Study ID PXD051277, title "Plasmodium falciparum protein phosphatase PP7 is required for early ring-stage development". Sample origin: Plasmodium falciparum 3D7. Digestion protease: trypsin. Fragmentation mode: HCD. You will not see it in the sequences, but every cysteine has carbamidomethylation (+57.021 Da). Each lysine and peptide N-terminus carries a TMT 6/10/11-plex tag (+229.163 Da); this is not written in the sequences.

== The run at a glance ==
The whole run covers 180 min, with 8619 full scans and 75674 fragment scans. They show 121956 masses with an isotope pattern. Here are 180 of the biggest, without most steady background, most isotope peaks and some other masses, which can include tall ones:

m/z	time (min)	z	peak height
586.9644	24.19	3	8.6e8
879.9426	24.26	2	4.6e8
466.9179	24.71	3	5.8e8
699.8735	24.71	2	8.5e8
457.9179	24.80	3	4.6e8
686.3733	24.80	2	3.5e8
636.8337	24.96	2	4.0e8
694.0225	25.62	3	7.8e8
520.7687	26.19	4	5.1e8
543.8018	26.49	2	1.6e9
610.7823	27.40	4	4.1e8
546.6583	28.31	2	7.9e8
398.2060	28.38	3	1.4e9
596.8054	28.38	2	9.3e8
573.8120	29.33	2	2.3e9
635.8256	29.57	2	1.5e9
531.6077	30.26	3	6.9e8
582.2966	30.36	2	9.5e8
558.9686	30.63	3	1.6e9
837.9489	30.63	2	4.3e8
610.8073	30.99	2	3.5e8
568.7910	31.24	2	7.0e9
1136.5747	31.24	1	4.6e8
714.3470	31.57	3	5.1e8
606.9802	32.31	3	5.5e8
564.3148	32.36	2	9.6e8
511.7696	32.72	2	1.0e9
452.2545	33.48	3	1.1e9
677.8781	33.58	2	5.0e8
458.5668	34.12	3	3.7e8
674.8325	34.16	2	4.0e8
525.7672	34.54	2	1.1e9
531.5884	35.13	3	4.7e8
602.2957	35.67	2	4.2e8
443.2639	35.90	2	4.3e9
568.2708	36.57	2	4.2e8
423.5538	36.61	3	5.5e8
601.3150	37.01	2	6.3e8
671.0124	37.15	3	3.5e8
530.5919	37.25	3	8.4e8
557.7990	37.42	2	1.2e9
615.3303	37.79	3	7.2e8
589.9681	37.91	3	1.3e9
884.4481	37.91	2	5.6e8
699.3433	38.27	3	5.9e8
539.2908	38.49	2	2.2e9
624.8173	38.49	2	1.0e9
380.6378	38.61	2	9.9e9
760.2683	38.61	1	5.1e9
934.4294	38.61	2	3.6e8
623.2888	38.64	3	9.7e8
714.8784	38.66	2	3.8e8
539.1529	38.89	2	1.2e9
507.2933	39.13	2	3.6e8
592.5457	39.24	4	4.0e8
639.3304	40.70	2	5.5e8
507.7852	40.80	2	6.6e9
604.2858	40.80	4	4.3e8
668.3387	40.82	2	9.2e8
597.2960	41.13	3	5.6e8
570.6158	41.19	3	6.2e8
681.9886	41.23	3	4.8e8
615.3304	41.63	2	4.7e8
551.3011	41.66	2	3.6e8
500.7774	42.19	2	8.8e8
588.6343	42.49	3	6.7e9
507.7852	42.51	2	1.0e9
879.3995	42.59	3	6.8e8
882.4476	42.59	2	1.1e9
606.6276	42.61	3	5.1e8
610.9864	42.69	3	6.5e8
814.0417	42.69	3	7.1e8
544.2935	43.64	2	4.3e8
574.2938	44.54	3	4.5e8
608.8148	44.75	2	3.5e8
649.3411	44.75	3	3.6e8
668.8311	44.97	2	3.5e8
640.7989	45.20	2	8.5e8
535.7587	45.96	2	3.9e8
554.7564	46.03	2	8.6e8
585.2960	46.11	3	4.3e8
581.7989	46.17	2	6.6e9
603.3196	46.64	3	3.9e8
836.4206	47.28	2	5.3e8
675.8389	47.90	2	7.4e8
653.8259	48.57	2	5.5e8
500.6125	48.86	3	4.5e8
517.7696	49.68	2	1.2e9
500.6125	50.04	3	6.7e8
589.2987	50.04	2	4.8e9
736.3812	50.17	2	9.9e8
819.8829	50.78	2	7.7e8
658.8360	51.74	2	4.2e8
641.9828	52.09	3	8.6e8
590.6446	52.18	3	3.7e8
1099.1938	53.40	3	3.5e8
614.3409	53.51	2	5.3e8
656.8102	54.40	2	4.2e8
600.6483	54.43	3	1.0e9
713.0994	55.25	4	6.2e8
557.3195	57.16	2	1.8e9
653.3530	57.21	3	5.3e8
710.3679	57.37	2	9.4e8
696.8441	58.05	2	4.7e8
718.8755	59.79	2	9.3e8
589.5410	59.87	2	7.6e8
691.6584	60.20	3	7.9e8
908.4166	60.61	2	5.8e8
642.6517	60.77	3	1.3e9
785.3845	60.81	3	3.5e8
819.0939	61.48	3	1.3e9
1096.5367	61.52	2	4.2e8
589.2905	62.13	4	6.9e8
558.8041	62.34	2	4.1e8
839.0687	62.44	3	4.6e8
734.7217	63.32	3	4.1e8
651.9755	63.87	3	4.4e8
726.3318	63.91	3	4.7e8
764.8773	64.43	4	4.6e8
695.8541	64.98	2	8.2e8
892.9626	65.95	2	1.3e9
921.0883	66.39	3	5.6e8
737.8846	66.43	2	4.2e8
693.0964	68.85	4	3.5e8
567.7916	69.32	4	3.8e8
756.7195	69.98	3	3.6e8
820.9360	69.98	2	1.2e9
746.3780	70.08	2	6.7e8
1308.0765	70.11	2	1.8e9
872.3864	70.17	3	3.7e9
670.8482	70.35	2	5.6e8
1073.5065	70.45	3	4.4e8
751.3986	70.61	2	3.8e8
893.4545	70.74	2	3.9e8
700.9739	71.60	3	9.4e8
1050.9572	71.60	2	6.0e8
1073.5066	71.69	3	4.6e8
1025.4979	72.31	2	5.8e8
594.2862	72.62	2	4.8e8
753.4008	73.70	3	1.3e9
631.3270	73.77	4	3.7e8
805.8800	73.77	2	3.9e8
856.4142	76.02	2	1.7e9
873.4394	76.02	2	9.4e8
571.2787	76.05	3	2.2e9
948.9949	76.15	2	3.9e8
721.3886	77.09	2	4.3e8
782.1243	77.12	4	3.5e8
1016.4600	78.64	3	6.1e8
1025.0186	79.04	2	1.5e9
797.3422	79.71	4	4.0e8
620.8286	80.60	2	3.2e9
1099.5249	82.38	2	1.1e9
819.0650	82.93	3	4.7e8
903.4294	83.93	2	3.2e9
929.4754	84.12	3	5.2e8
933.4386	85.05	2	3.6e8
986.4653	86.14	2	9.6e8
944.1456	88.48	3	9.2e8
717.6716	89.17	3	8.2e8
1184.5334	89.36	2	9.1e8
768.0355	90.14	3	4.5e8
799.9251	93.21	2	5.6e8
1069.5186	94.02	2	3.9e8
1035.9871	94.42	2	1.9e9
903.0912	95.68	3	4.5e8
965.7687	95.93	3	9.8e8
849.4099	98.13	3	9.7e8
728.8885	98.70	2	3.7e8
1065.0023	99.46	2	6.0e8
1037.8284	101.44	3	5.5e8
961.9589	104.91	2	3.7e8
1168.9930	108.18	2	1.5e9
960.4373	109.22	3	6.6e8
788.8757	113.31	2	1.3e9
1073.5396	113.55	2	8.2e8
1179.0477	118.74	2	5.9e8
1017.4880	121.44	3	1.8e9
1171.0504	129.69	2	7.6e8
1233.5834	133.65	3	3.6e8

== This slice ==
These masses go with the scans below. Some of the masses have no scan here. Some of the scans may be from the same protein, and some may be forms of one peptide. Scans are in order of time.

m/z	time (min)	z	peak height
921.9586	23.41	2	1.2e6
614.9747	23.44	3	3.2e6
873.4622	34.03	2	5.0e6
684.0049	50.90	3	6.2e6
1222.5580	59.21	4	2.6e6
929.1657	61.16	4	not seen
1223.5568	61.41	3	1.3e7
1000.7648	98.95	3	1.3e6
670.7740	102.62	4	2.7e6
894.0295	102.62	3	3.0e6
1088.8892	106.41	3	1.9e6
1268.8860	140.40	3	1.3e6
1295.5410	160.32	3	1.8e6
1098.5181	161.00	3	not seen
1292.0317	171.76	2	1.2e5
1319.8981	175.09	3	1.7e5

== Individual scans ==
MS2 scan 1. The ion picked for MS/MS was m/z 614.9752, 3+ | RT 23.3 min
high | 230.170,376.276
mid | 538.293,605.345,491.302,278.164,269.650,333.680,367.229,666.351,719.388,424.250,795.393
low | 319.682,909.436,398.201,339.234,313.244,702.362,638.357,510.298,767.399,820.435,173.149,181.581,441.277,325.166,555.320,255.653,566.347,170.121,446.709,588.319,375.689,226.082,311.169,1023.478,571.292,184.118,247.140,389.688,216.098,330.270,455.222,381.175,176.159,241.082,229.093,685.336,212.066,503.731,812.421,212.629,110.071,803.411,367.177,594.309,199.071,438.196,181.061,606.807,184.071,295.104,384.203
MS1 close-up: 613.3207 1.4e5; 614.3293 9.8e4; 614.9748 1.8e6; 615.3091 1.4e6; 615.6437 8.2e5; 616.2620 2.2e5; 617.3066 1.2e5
Peptide: HGNQENNTNNDK (0.99)
Annotation: 110.07 (imm(H)) | 184.12 (b1^2) | 212.63 (b2^2) | 216.10 (internal-NT) | 229.09 (internal-NN) | 230.17 (whole tag) | 269.65 (b3^2) | 325.17 (b4-NH3^2) | 333.68 (b4^2) | 339.23 (a1) | 367.23 (b1) | 376.28 (y1) | 389.69 (b5-NH3^2) | 398.20 (b5^2) | 424.25 (b2) | 446.71 (b6-NH3^2) | 455.22 (b6^2) | 491.30 (y2) | 503.73 (b7-NH3^2) | 510.30 (a3) | 538.29 (b3) | 588.32 (y3-NH3) | 605.35 (y3) | 638.36 (a4) | 666.35 (b4) | 702.36 (y4-NH3) | 719.39 (y4) | 767.40 (a5) | 795.39 (b5) | 803.41 (y5-NH3) | 820.44 (y5) | 909.44 (b6) | 1023.48 (b7)

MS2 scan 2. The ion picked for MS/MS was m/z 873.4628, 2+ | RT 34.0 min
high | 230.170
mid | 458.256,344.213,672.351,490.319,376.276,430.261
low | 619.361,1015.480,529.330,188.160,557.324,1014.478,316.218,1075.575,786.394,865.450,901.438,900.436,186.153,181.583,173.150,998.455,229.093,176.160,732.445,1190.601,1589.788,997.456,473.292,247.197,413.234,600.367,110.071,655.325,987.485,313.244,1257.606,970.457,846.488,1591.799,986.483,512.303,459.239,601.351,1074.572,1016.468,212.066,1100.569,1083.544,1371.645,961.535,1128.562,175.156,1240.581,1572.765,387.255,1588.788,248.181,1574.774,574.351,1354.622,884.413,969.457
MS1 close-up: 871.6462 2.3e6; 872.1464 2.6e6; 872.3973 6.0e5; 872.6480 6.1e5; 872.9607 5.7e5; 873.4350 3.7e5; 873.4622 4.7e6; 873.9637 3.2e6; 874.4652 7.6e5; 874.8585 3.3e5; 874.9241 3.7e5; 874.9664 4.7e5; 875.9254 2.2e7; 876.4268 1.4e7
Peptide: NNVDNNNIENK (0.99)
Annotation: 229.09 (internal-NN) | 230.17 (whole tag) | 316.22 (a1) | 344.21 (b1) | 376.28 (y1) | 430.26 (a2) | 458.26 (b2) | 473.29 (y2-NH3) | 490.32 (y2) | 529.33 (a3) | 557.32 (b3) | 601.35 (y3-H2O) | 619.36 (y3) | 655.33 (b4-NH3) | 672.35 (b4) | 732.45 (y4) | 786.39 (b5) | 846.49 (y5) | 900.44 (b6) | 901.44 (b6+i) | 986.48 (a7) | 987.49 (a7+i) | 997.46 (b7-NH3) | 998.46 (b7-NH3+i) | 1014.48 (b7) | 1015.48 (b7+i) | 1074.57 (y7)

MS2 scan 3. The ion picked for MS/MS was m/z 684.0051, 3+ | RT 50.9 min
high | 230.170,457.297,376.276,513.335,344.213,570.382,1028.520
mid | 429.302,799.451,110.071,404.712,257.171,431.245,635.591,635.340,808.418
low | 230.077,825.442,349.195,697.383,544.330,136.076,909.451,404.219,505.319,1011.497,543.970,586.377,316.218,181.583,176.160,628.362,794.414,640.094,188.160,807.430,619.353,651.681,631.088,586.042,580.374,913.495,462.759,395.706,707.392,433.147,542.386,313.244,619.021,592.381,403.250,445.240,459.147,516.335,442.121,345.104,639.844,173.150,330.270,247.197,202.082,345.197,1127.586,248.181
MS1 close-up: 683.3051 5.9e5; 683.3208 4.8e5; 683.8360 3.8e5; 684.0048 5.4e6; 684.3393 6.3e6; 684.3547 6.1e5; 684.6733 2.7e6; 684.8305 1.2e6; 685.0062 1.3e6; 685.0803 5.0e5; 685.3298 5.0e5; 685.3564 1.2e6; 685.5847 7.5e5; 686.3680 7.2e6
Peptide: NIINDNDVQS(ph)DHK (0.99)
Annotation: 110.07 (imm(H)) | 202.08 (internal-ND-CO) | 230.08 (internal-ND) | 230.17 (whole tag) | 257.17 (y2^2) | 316.22 (a1) | 344.21 (b1) | 345.10 (internal-DND) | 349.20 (y4-H3PO4^2) | 376.28 (y1) | 429.30 (a2) | 457.30 (b2) | 459.15 (internal-NDND) | 462.76 (y6-H3PO4^2) | 513.34 (y2) | 542.39 (a3) | 570.38 (b3) | 628.36 (y3) | 697.38 (y4-H3PO4) | 799.45 (b5) | 825.44 (y5-H3PO4) | 913.50 (b6) | 1011.50 (b7-NH3) | 1028.52 (b7) | 1127.59 (b8)

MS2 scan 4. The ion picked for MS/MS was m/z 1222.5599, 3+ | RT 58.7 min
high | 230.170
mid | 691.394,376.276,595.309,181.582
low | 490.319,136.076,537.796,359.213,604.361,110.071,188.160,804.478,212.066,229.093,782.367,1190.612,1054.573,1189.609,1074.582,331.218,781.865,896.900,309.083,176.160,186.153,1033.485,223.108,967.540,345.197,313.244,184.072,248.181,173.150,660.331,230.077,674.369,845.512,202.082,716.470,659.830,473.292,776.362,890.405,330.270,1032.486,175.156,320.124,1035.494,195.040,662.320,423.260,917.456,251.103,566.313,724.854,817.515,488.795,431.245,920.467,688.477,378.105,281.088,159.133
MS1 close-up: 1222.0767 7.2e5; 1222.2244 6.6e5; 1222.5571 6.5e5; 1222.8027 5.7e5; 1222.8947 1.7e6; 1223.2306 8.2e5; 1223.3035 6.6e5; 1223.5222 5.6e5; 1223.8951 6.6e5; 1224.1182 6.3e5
Peptide: EKENDDEEDNDNNNNNSYSYISNNK (0.99)
Annotation: 136.08 (imm(Y)) | 230.17 (whole tag) | 331.22 (a1) | 359.21 (b1) | 376.28 (y1) | 423.26 (b3^2) | 473.29 (y2-NH3) | 490.32 (y2) | 537.80 (b5^2) | 595.31 (b6^2) | 604.36 (y3) | 659.83 (b7^2) | 660.33 (b7^2+i) | 674.37 (y4-NH3) | 688.48 (a2) | 691.39 (y4) | 716.47 (b2) | 781.87 (b9^2) | 782.37 (b9^2+i) | 804.48 (y5) | 817.52 (a3) | 845.51 (b3) | 967.54 (y6) | 1054.57 (y7) | 1074.58 (b5) | 1189.61 (b6) | 1190.61 (b6+i)

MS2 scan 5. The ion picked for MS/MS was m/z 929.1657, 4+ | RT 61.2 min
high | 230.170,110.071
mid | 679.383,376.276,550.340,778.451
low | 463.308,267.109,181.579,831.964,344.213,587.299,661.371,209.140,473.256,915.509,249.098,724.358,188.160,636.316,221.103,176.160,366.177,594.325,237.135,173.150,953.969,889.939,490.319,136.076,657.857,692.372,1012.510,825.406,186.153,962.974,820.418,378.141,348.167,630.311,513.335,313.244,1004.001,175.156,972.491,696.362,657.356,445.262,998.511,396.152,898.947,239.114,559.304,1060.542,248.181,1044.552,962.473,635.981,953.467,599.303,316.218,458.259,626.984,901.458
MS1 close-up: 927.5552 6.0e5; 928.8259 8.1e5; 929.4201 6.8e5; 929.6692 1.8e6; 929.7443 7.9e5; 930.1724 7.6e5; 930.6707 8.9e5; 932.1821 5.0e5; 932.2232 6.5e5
Peptide: NENHTMKS(ph)QES(ph)S(ph)QVIEEEHVESSK (0.90)
Annotation: 110.07 (imm(H)) | 209.14 (internal-HV-CO) | 221.10 (internal-HT-H2O) | 230.17 (whole tag) | 237.14 (internal-HV) | 239.11 (internal-HT) | 249.10 (internal-EH-H2O) | 267.11 (internal-EH) | 316.22 (a1) | 344.21 (b1) | 348.17 (internal-EHV-H2O) | 366.18 (internal-EHV) | 376.28 (y1) | 378.14 (internal-EEH-H2O) | 396.15 (internal-EEH) | 445.26 (a2) | 458.26 (y6^2) | 463.31 (y2) | 473.26 (b2) | 550.34 (y3) | 559.30 (a3) | 587.30 (b3) | 657.36 (b7^2) | 657.86 (b7^2+i) | 661.37 (y4-H2O) | 679.38 (y4) | 696.36 (a4) | 724.36 (b4) | 778.45 (y5) | 820.42 (b10-H3PO4^2) | 825.41 (b5) | 915.51 (y6) | 1044.55 (y7)

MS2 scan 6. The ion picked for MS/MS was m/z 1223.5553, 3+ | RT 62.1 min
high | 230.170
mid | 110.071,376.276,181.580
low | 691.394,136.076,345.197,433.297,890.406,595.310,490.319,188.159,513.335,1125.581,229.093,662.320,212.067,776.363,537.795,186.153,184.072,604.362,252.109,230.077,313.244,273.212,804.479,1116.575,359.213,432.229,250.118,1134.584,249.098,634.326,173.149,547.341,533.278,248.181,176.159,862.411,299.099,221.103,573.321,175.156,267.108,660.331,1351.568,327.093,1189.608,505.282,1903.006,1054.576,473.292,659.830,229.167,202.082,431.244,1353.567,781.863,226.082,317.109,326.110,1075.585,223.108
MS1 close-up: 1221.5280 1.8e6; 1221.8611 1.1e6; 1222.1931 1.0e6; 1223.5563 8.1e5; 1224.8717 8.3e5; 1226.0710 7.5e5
Peptide: EKENDDEEDN(deam)DNNNNNSYSYISNNK at M+2 (0.15); alternatively EKENDDEEDNDN(deam)NNNNSYSYISNNK at M+2 (0.15); alternatively EKENDDEEDNDNNN(deam)NNSYSYISNNK at M+2 (0.15); alternatively EKENDDEEDNDNN(deam)NNNSYSYISNNK at M+2 (0.15)
Annotation, taking the likeliest candidate: 136.08 (imm(Y)) | 230.17 (whole tag) | 359.21 (b1) | 376.28 (y1) | 473.29 (y2-NH3) | 490.32 (y2) | 537.80 (b5^2) | 595.31 (b6^2) | 604.36 (y3) | 659.83 (b7^2) | 660.33 (b7^2+i) | 691.39 (y4) | 781.86 (b9^2) | 804.48 (y5) | 1054.58 (y7) | 1189.61 (b6)

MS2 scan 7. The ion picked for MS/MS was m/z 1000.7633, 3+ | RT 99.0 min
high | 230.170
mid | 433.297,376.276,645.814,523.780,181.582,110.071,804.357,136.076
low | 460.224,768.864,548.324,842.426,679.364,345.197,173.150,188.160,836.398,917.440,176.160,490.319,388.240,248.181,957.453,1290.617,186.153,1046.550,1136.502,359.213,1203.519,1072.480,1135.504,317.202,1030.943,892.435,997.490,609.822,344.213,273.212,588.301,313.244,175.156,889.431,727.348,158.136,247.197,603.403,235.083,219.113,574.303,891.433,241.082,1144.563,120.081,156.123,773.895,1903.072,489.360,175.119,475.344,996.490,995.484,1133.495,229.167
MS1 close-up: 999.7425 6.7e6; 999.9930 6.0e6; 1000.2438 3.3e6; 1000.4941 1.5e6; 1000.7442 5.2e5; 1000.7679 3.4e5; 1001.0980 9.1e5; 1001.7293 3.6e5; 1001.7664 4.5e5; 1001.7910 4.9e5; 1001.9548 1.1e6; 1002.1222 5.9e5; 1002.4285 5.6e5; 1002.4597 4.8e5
Peptide: DDKNDEDYT(ph)YMDDYMDGK (0.99)
Annotation: 136.08 (imm(Y)) | 230.17 (whole tag) | 317.20 (a1) | 345.20 (b1) | 376.28 (y1) | 433.30 (y2) | 460.22 (b2) | 523.78 (b5^2) | 548.32 (y3) | 588.30 (b6^2) | 645.81 (b7^2) | 679.36 (y4) | 727.35 (b8^2) | 768.86 (b9-H3PO4^2) | 842.43 (y5) | 957.45 (y6) | 1030.94 (b13-H3PO4^2) | 1046.55 (b5) | 1072.48 (y7) | 1203.52 (y8) | 1290.62 (b7)

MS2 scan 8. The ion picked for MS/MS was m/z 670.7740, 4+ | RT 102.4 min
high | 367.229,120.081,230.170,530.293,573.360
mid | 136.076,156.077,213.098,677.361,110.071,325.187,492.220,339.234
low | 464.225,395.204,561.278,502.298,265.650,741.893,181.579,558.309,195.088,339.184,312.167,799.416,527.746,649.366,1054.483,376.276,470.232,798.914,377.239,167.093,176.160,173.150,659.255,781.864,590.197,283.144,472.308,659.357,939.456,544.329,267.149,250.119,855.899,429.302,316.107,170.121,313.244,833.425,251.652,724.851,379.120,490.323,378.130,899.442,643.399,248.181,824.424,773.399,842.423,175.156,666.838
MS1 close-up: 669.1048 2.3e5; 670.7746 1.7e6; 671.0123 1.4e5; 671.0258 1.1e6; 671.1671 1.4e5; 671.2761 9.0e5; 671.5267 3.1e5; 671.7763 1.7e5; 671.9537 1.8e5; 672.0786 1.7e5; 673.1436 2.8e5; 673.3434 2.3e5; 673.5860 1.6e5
Peptide: HYFFDDAKNS(ph)CPS(ph)T(ph)VGH (0.99)
Annotation: 110.07 (imm(H)) | 120.08 (imm(F)) | 136.08 (imm(Y)) | 156.08 (y1) | 195.09 (y2-H2O) | 213.10 (y2) | 230.17 (whole tag) | 265.65 (b2^2) | 312.17 (y3) | 339.18 (b3^2) | 339.23 (a1) | 367.23 (b1) | 378.13 (internal-FDD) | 379.12 (y6^2) | 395.20 (y4-H3PO4) | 429.30 (internal-AK) | 470.23 (b5^2) | 472.31 (internal-KN) | 502.30 (a2) | 527.75 (b6^2) | 530.29 (b2) | 544.33 (internal-DAK) | 649.37 (a3) | 659.26 (y6-H3PO4) | 659.36 (b3-H2O) | 677.36 (b3) | 741.89 (b8^2) | 798.91 (b9^2) | 799.42 (b9^2+i) | 824.42 (b4) | 833.43 (b10-H3PO4^2) | 939.46 (b5) | 1054.48 (b6)

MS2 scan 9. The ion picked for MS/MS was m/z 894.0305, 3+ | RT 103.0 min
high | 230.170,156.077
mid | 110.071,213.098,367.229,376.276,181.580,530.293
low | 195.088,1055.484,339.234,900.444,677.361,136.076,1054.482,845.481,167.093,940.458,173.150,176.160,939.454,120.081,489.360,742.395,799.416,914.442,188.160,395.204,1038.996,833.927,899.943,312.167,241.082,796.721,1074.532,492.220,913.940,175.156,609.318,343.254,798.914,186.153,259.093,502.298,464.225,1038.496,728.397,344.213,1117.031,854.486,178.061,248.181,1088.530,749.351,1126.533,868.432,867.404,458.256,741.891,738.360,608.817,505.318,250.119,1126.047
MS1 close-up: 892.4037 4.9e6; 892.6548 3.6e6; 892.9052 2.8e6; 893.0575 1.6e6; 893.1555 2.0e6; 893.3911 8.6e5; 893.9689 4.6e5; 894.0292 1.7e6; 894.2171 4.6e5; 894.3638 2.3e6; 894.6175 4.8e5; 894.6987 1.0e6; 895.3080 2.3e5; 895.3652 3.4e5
Same neutral mass as scan 8, at another charge. Shared peaks include that scan's b3, b5, b6, b8^2, b9^2, y1, y2 and y3.
Peptide: HYFFDDAKNS(ph)CPS(ph)T(ph)VGH (0.90)
Annotation: 110.07 (imm(H)) | 120.08 (imm(F)) | 136.08 (imm(Y)) | 156.08 (y1) | 195.09 (y2-H2O) | 213.10 (y2) | 230.17 (whole tag) | 312.17 (y3) | 339.23 (a1) | 367.23 (b1) | 395.20 (y4-H3PO4) | 502.30 (a2) | 530.29 (b2) | 677.36 (b3) | 741.89 (b8^2) | 798.91 (b9^2) | 799.42 (b9^2+i) | 939.45 (b5) | 940.46 (b5+i) | 1054.48 (b6) | 1055.48 (b6+i)

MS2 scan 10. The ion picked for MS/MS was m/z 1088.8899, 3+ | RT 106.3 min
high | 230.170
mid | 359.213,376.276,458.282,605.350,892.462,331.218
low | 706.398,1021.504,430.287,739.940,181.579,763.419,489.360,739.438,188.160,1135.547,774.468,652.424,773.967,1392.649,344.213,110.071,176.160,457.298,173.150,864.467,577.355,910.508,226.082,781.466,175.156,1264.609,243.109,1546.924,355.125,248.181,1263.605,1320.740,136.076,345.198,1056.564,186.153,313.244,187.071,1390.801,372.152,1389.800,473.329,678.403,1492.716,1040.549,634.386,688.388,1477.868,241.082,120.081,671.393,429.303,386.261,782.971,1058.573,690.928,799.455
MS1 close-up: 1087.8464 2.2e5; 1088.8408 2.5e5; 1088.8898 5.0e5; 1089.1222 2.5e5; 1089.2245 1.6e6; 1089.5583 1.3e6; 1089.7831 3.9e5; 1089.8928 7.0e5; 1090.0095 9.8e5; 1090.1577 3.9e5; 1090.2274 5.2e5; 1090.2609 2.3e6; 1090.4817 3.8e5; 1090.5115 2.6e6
Peptide: EVFTGEENQEVEPS(ph)IKEEYIK (0.99)
Annotation: 120.08 (imm(F)) | 136.08 (imm(Y)) | 187.07 (internal-GE) | 230.17 (whole tag) | 243.11 (internal-NQ) | 331.22 (a1) | 359.21 (b1) | 372.15 (internal-ENQ) | 376.28 (y1) | 430.29 (a2) | 458.28 (b2) | 489.36 (y2) | 577.36 (a3) | 605.35 (b3) | 634.39 (y6^2) | 652.42 (y3) | 678.40 (a4) | 688.39 (b4-H2O) | 690.93 (y7^2) | 706.40 (b4) | 763.42 (b5) | 773.97 (y9-H3PO4^2) | 774.47 (y9-H3PO4^2+i) | 781.47 (y4) | 864.47 (a6) | 892.46 (b6) | 910.51 (y5) | 1021.50 (b7) | 1056.56 (y13-H2O^2) | 1135.55 (b8) | 1263.61 (b9) | 1264.61 (b9+i) | 1392.65 (b10) | 1546.92 (y9-H3PO4)

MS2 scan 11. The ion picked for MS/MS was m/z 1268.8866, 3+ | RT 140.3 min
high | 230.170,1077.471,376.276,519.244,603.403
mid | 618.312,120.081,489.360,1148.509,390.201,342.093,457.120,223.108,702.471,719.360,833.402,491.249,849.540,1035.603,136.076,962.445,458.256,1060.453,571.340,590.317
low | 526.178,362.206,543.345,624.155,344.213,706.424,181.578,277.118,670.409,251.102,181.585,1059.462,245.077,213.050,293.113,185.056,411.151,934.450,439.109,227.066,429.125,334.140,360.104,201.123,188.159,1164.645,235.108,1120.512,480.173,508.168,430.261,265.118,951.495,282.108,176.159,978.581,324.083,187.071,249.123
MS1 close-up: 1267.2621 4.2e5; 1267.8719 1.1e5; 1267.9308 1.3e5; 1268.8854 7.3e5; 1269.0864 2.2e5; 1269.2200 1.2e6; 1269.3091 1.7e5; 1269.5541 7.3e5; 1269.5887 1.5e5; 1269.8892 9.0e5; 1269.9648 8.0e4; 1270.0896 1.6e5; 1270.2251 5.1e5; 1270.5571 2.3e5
Peptide: CEVTNEDAPS(ph)DEDISYEDDFEGEFVNLK (0.55); alternatively CEVTNEDAPSDEDIS(ph)YEDDFEGEFVNLK (0.35); alternatively CEVTNEDAPSDEDISY(ph)EDDFEGEFVNLK (0.10)
Annotation, taking the likeliest candidate: 120.08 (imm(F)) | 136.08 (imm(Y)) | 187.07 (internal-DA) | 201.12 (internal-VT) | 223.11 (internal-SY-CO) | 227.07 (internal-ED-H2O) | 230.17 (whole tag) | 245.08 (internal-ED) | 249.12 (internal-FE-CO) | 251.10 (internal-SY) | 265.12 (internal-YE-CO) | 277.12 (internal-FE) | 293.11 (internal-YE) | 334.14 (internal-FEG) | 342.09 (internal-DED-H2O) | 360.10 (internal-DED) | 362.21 (a1) | 376.28 (y1) | 390.20 (b1) | 489.36 (y2) | 491.25 (a2) | 519.24 (b2) | 590.32 (a3) | 603.40 (y3) | 618.31 (b3) | 624.16 (internal-PS(ph)DED) | 702.47 (y4) | 719.36 (b4) | 833.40 (b5) | 849.54 (y5) | 934.45 (a6) | 962.45 (b6) | 978.58 (y6) | 1035.60 (y7) | 1059.46 (b7-H2O) | 1060.45 (b7-NH3) | 1077.47 (b7) | 1120.51 (a8) | 1148.51 (b8) | 1164.65 (y8)

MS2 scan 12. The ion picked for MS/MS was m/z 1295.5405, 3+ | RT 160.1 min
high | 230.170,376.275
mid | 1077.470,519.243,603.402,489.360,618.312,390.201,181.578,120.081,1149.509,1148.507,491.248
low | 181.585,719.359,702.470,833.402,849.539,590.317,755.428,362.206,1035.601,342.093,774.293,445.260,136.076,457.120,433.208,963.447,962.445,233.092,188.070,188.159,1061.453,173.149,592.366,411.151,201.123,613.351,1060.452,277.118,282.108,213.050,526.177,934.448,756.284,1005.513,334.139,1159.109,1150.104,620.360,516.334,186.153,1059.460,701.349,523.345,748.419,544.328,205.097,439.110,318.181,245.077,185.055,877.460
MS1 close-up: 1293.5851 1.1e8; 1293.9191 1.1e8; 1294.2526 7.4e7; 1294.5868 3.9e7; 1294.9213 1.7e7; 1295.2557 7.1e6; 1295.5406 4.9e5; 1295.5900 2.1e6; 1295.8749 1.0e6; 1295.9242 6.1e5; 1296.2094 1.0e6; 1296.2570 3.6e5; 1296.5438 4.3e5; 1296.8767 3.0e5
Peptide: CEVTNEDAPS(ph)DEDIS(ph)YEDDFEGEFVNLK (0.55); alternatively CEVTNEDAPS(ph)DEDISY(ph)EDDFEGEFVNLK (0.25); alternatively CEVTNEDAPSDEDIS(ph)Y(ph)EDDFEGEFVNLK (0.20)
Annotation, taking the likeliest candidate: 120.08 (imm(F)) | 136.08 (imm(Y)) | 201.12 (internal-VT) | 230.17 (whole tag) | 245.08 (internal-ED) | 277.12 (internal-FE) | 334.14 (internal-FEG) | 362.21 (a1) | 376.28 (y1) | 390.20 (b1) | 433.21 (internal-GEFV) | 489.36 (y2) | 491.25 (a2) | 519.24 (b2) | 590.32 (a3) | 603.40 (y3) | 618.31 (b3) | 701.35 (b4-H2O) | 702.47 (y4) | 719.36 (b4) | 833.40 (b5) | 849.54 (y5) | 934.45 (a6) | 962.45 (b6) | 963.45 (b6+i) | 1035.60 (y7) | 1059.46 (b7-H2O) | 1060.45 (b7-NH3) | 1061.45 (b7-NH3+i) | 1077.47 (b7) | 1148.51 (b8) | 1149.51 (b8+i)

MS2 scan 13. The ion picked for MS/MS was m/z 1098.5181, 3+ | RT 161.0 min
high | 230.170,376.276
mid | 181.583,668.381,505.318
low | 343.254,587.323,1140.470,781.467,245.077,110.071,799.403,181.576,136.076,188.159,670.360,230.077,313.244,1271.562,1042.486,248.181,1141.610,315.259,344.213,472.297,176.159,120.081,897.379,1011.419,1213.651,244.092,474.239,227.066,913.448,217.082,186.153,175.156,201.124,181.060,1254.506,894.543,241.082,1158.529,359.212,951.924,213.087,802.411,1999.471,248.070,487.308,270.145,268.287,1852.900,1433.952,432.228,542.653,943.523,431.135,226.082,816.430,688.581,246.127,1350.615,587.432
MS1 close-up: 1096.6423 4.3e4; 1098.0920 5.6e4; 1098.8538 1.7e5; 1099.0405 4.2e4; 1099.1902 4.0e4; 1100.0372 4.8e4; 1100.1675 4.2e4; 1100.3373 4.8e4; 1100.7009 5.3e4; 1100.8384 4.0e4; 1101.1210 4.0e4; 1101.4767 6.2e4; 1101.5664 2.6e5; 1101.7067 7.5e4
Peptide: IEDT(ph)ENENDEEDILLASCIIYEK (0.99)
Annotation: 136.08 (imm(Y)) | 230.17 (whole tag) | 315.26 (a1) | 343.25 (b1) | 376.28 (y1) | 472.30 (b2) | 474.24 (internal-SCII) | 487.31 (y2-H2O) | 505.32 (y2) | 587.32 (b3) | 668.38 (y3) | 670.36 (b4-H3PO4) | 781.47 (y4) | 799.40 (b5-H3PO4) | 894.54 (y5) | 897.38 (b5) | 913.45 (b6-H3PO4) | 1011.42 (b6) | 1042.49 (b7-H3PO4) | 1140.47 (b7) | 1141.61 (y7) | 1254.51 (b8) | 1271.56 (b9-H3PO4)

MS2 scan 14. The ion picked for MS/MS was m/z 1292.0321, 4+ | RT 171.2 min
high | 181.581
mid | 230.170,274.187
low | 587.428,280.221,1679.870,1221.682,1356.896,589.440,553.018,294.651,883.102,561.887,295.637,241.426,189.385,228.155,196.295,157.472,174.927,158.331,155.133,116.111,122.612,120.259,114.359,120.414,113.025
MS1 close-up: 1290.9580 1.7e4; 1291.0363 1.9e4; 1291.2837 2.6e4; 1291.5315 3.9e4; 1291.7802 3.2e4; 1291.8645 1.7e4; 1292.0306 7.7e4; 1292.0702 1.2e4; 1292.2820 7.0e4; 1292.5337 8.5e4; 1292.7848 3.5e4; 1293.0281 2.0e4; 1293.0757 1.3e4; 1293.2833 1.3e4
Peptide: unassigned

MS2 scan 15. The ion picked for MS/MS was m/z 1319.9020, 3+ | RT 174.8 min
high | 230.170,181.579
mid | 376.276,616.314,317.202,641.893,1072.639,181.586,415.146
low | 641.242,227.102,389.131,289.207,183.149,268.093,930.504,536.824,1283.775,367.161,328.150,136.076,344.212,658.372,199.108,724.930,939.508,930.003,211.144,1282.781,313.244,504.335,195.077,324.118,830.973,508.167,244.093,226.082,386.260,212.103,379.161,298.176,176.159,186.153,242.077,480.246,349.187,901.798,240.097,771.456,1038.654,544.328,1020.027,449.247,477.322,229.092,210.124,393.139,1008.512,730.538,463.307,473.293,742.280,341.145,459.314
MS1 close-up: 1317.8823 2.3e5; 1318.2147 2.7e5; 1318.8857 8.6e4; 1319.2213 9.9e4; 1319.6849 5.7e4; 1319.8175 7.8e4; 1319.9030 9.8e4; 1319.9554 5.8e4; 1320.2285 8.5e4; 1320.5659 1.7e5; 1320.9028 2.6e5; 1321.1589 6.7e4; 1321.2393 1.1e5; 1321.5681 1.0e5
Peptide: unknown

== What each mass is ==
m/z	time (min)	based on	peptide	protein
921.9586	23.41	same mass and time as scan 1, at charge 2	HGNQENNTNNDK	Uncharacterized protein (Q8IIU9)
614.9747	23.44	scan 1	HGNQENNTNNDK	Uncharacterized protein (Q8IIU9)
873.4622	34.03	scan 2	NNVDNNNIENK	protein-serine/threonine phosphatase (Q8IJR8)
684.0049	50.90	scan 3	NIINDNDVQS(ph)DHK	protein-serine/threonine phosphatase (Q8IJR8)
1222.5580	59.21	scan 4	EKENDDEEDNDNNNNNSYSYISNNK	Surface-related antigen SRA (Q8ILF1)
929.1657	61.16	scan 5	NENHTMKS(ph)QES(ph)S(ph)QVIEEEHVESSK	protein-serine/threonine phosphatase (Q8IJR8)
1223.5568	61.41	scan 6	EKENDDEEDN(deam)DNNNNNSYSYISNNK at M+2 (only a guess)	Surface-related antigen SRA (Q8ILF1), if the peptide is right
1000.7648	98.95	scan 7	DDKNDEDYT(ph)YMDDYMDGK	protein-serine/threonine phosphatase (Q8IJR8)
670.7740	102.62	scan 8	HYFFDDAKNS(ph)CPS(ph)T(ph)VGH	Uncharacterized protein (Q8IIU9)
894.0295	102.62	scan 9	HYFFDDAKNS(ph)CPS(ph)T(ph)VGH	Uncharacterized protein (Q8IIU9)
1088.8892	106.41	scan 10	EVFTGEENQEVEPS(ph)IKEEYIK	protein-serine/threonine phosphatase (Q8IJR8)
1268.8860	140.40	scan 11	CEVTNEDAPS(ph)DEDISYEDDFEGEFVNLK (site uncertain)	protein-serine/threonine phosphatase (Q8IJR8)
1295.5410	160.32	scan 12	CEVTNEDAPS(ph)DEDIS(ph)YEDDFEGEFVNLK (site uncertain)	protein-serine/threonine phosphatase (Q8IJR8)
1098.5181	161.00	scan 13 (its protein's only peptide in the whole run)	IEDT(ph)ENENDEEDILLASCIIYEK	Uncharacterized protein (Q8IIE3) (rests on one peptide)
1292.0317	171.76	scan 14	unassigned	-
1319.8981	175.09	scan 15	unassigned	-

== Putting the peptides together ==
- Scans 1, 8 and 9: 2 peptides of Uncharacterized protein (PF3D7_1105300, Q8IIU9). These scans cover residues 156-167 and 714-730 of its 730 residues.
- Scans 2, 3, 5, 7, 10, 11 and 12: 6 peptides of protein-serine/threonine phosphatase (PF3D7_1012700, Q8IJR8). These scans cover residues 43-63, 71-81, 165-177, 1062-1113 and 1136-1153 of its 1438 residues.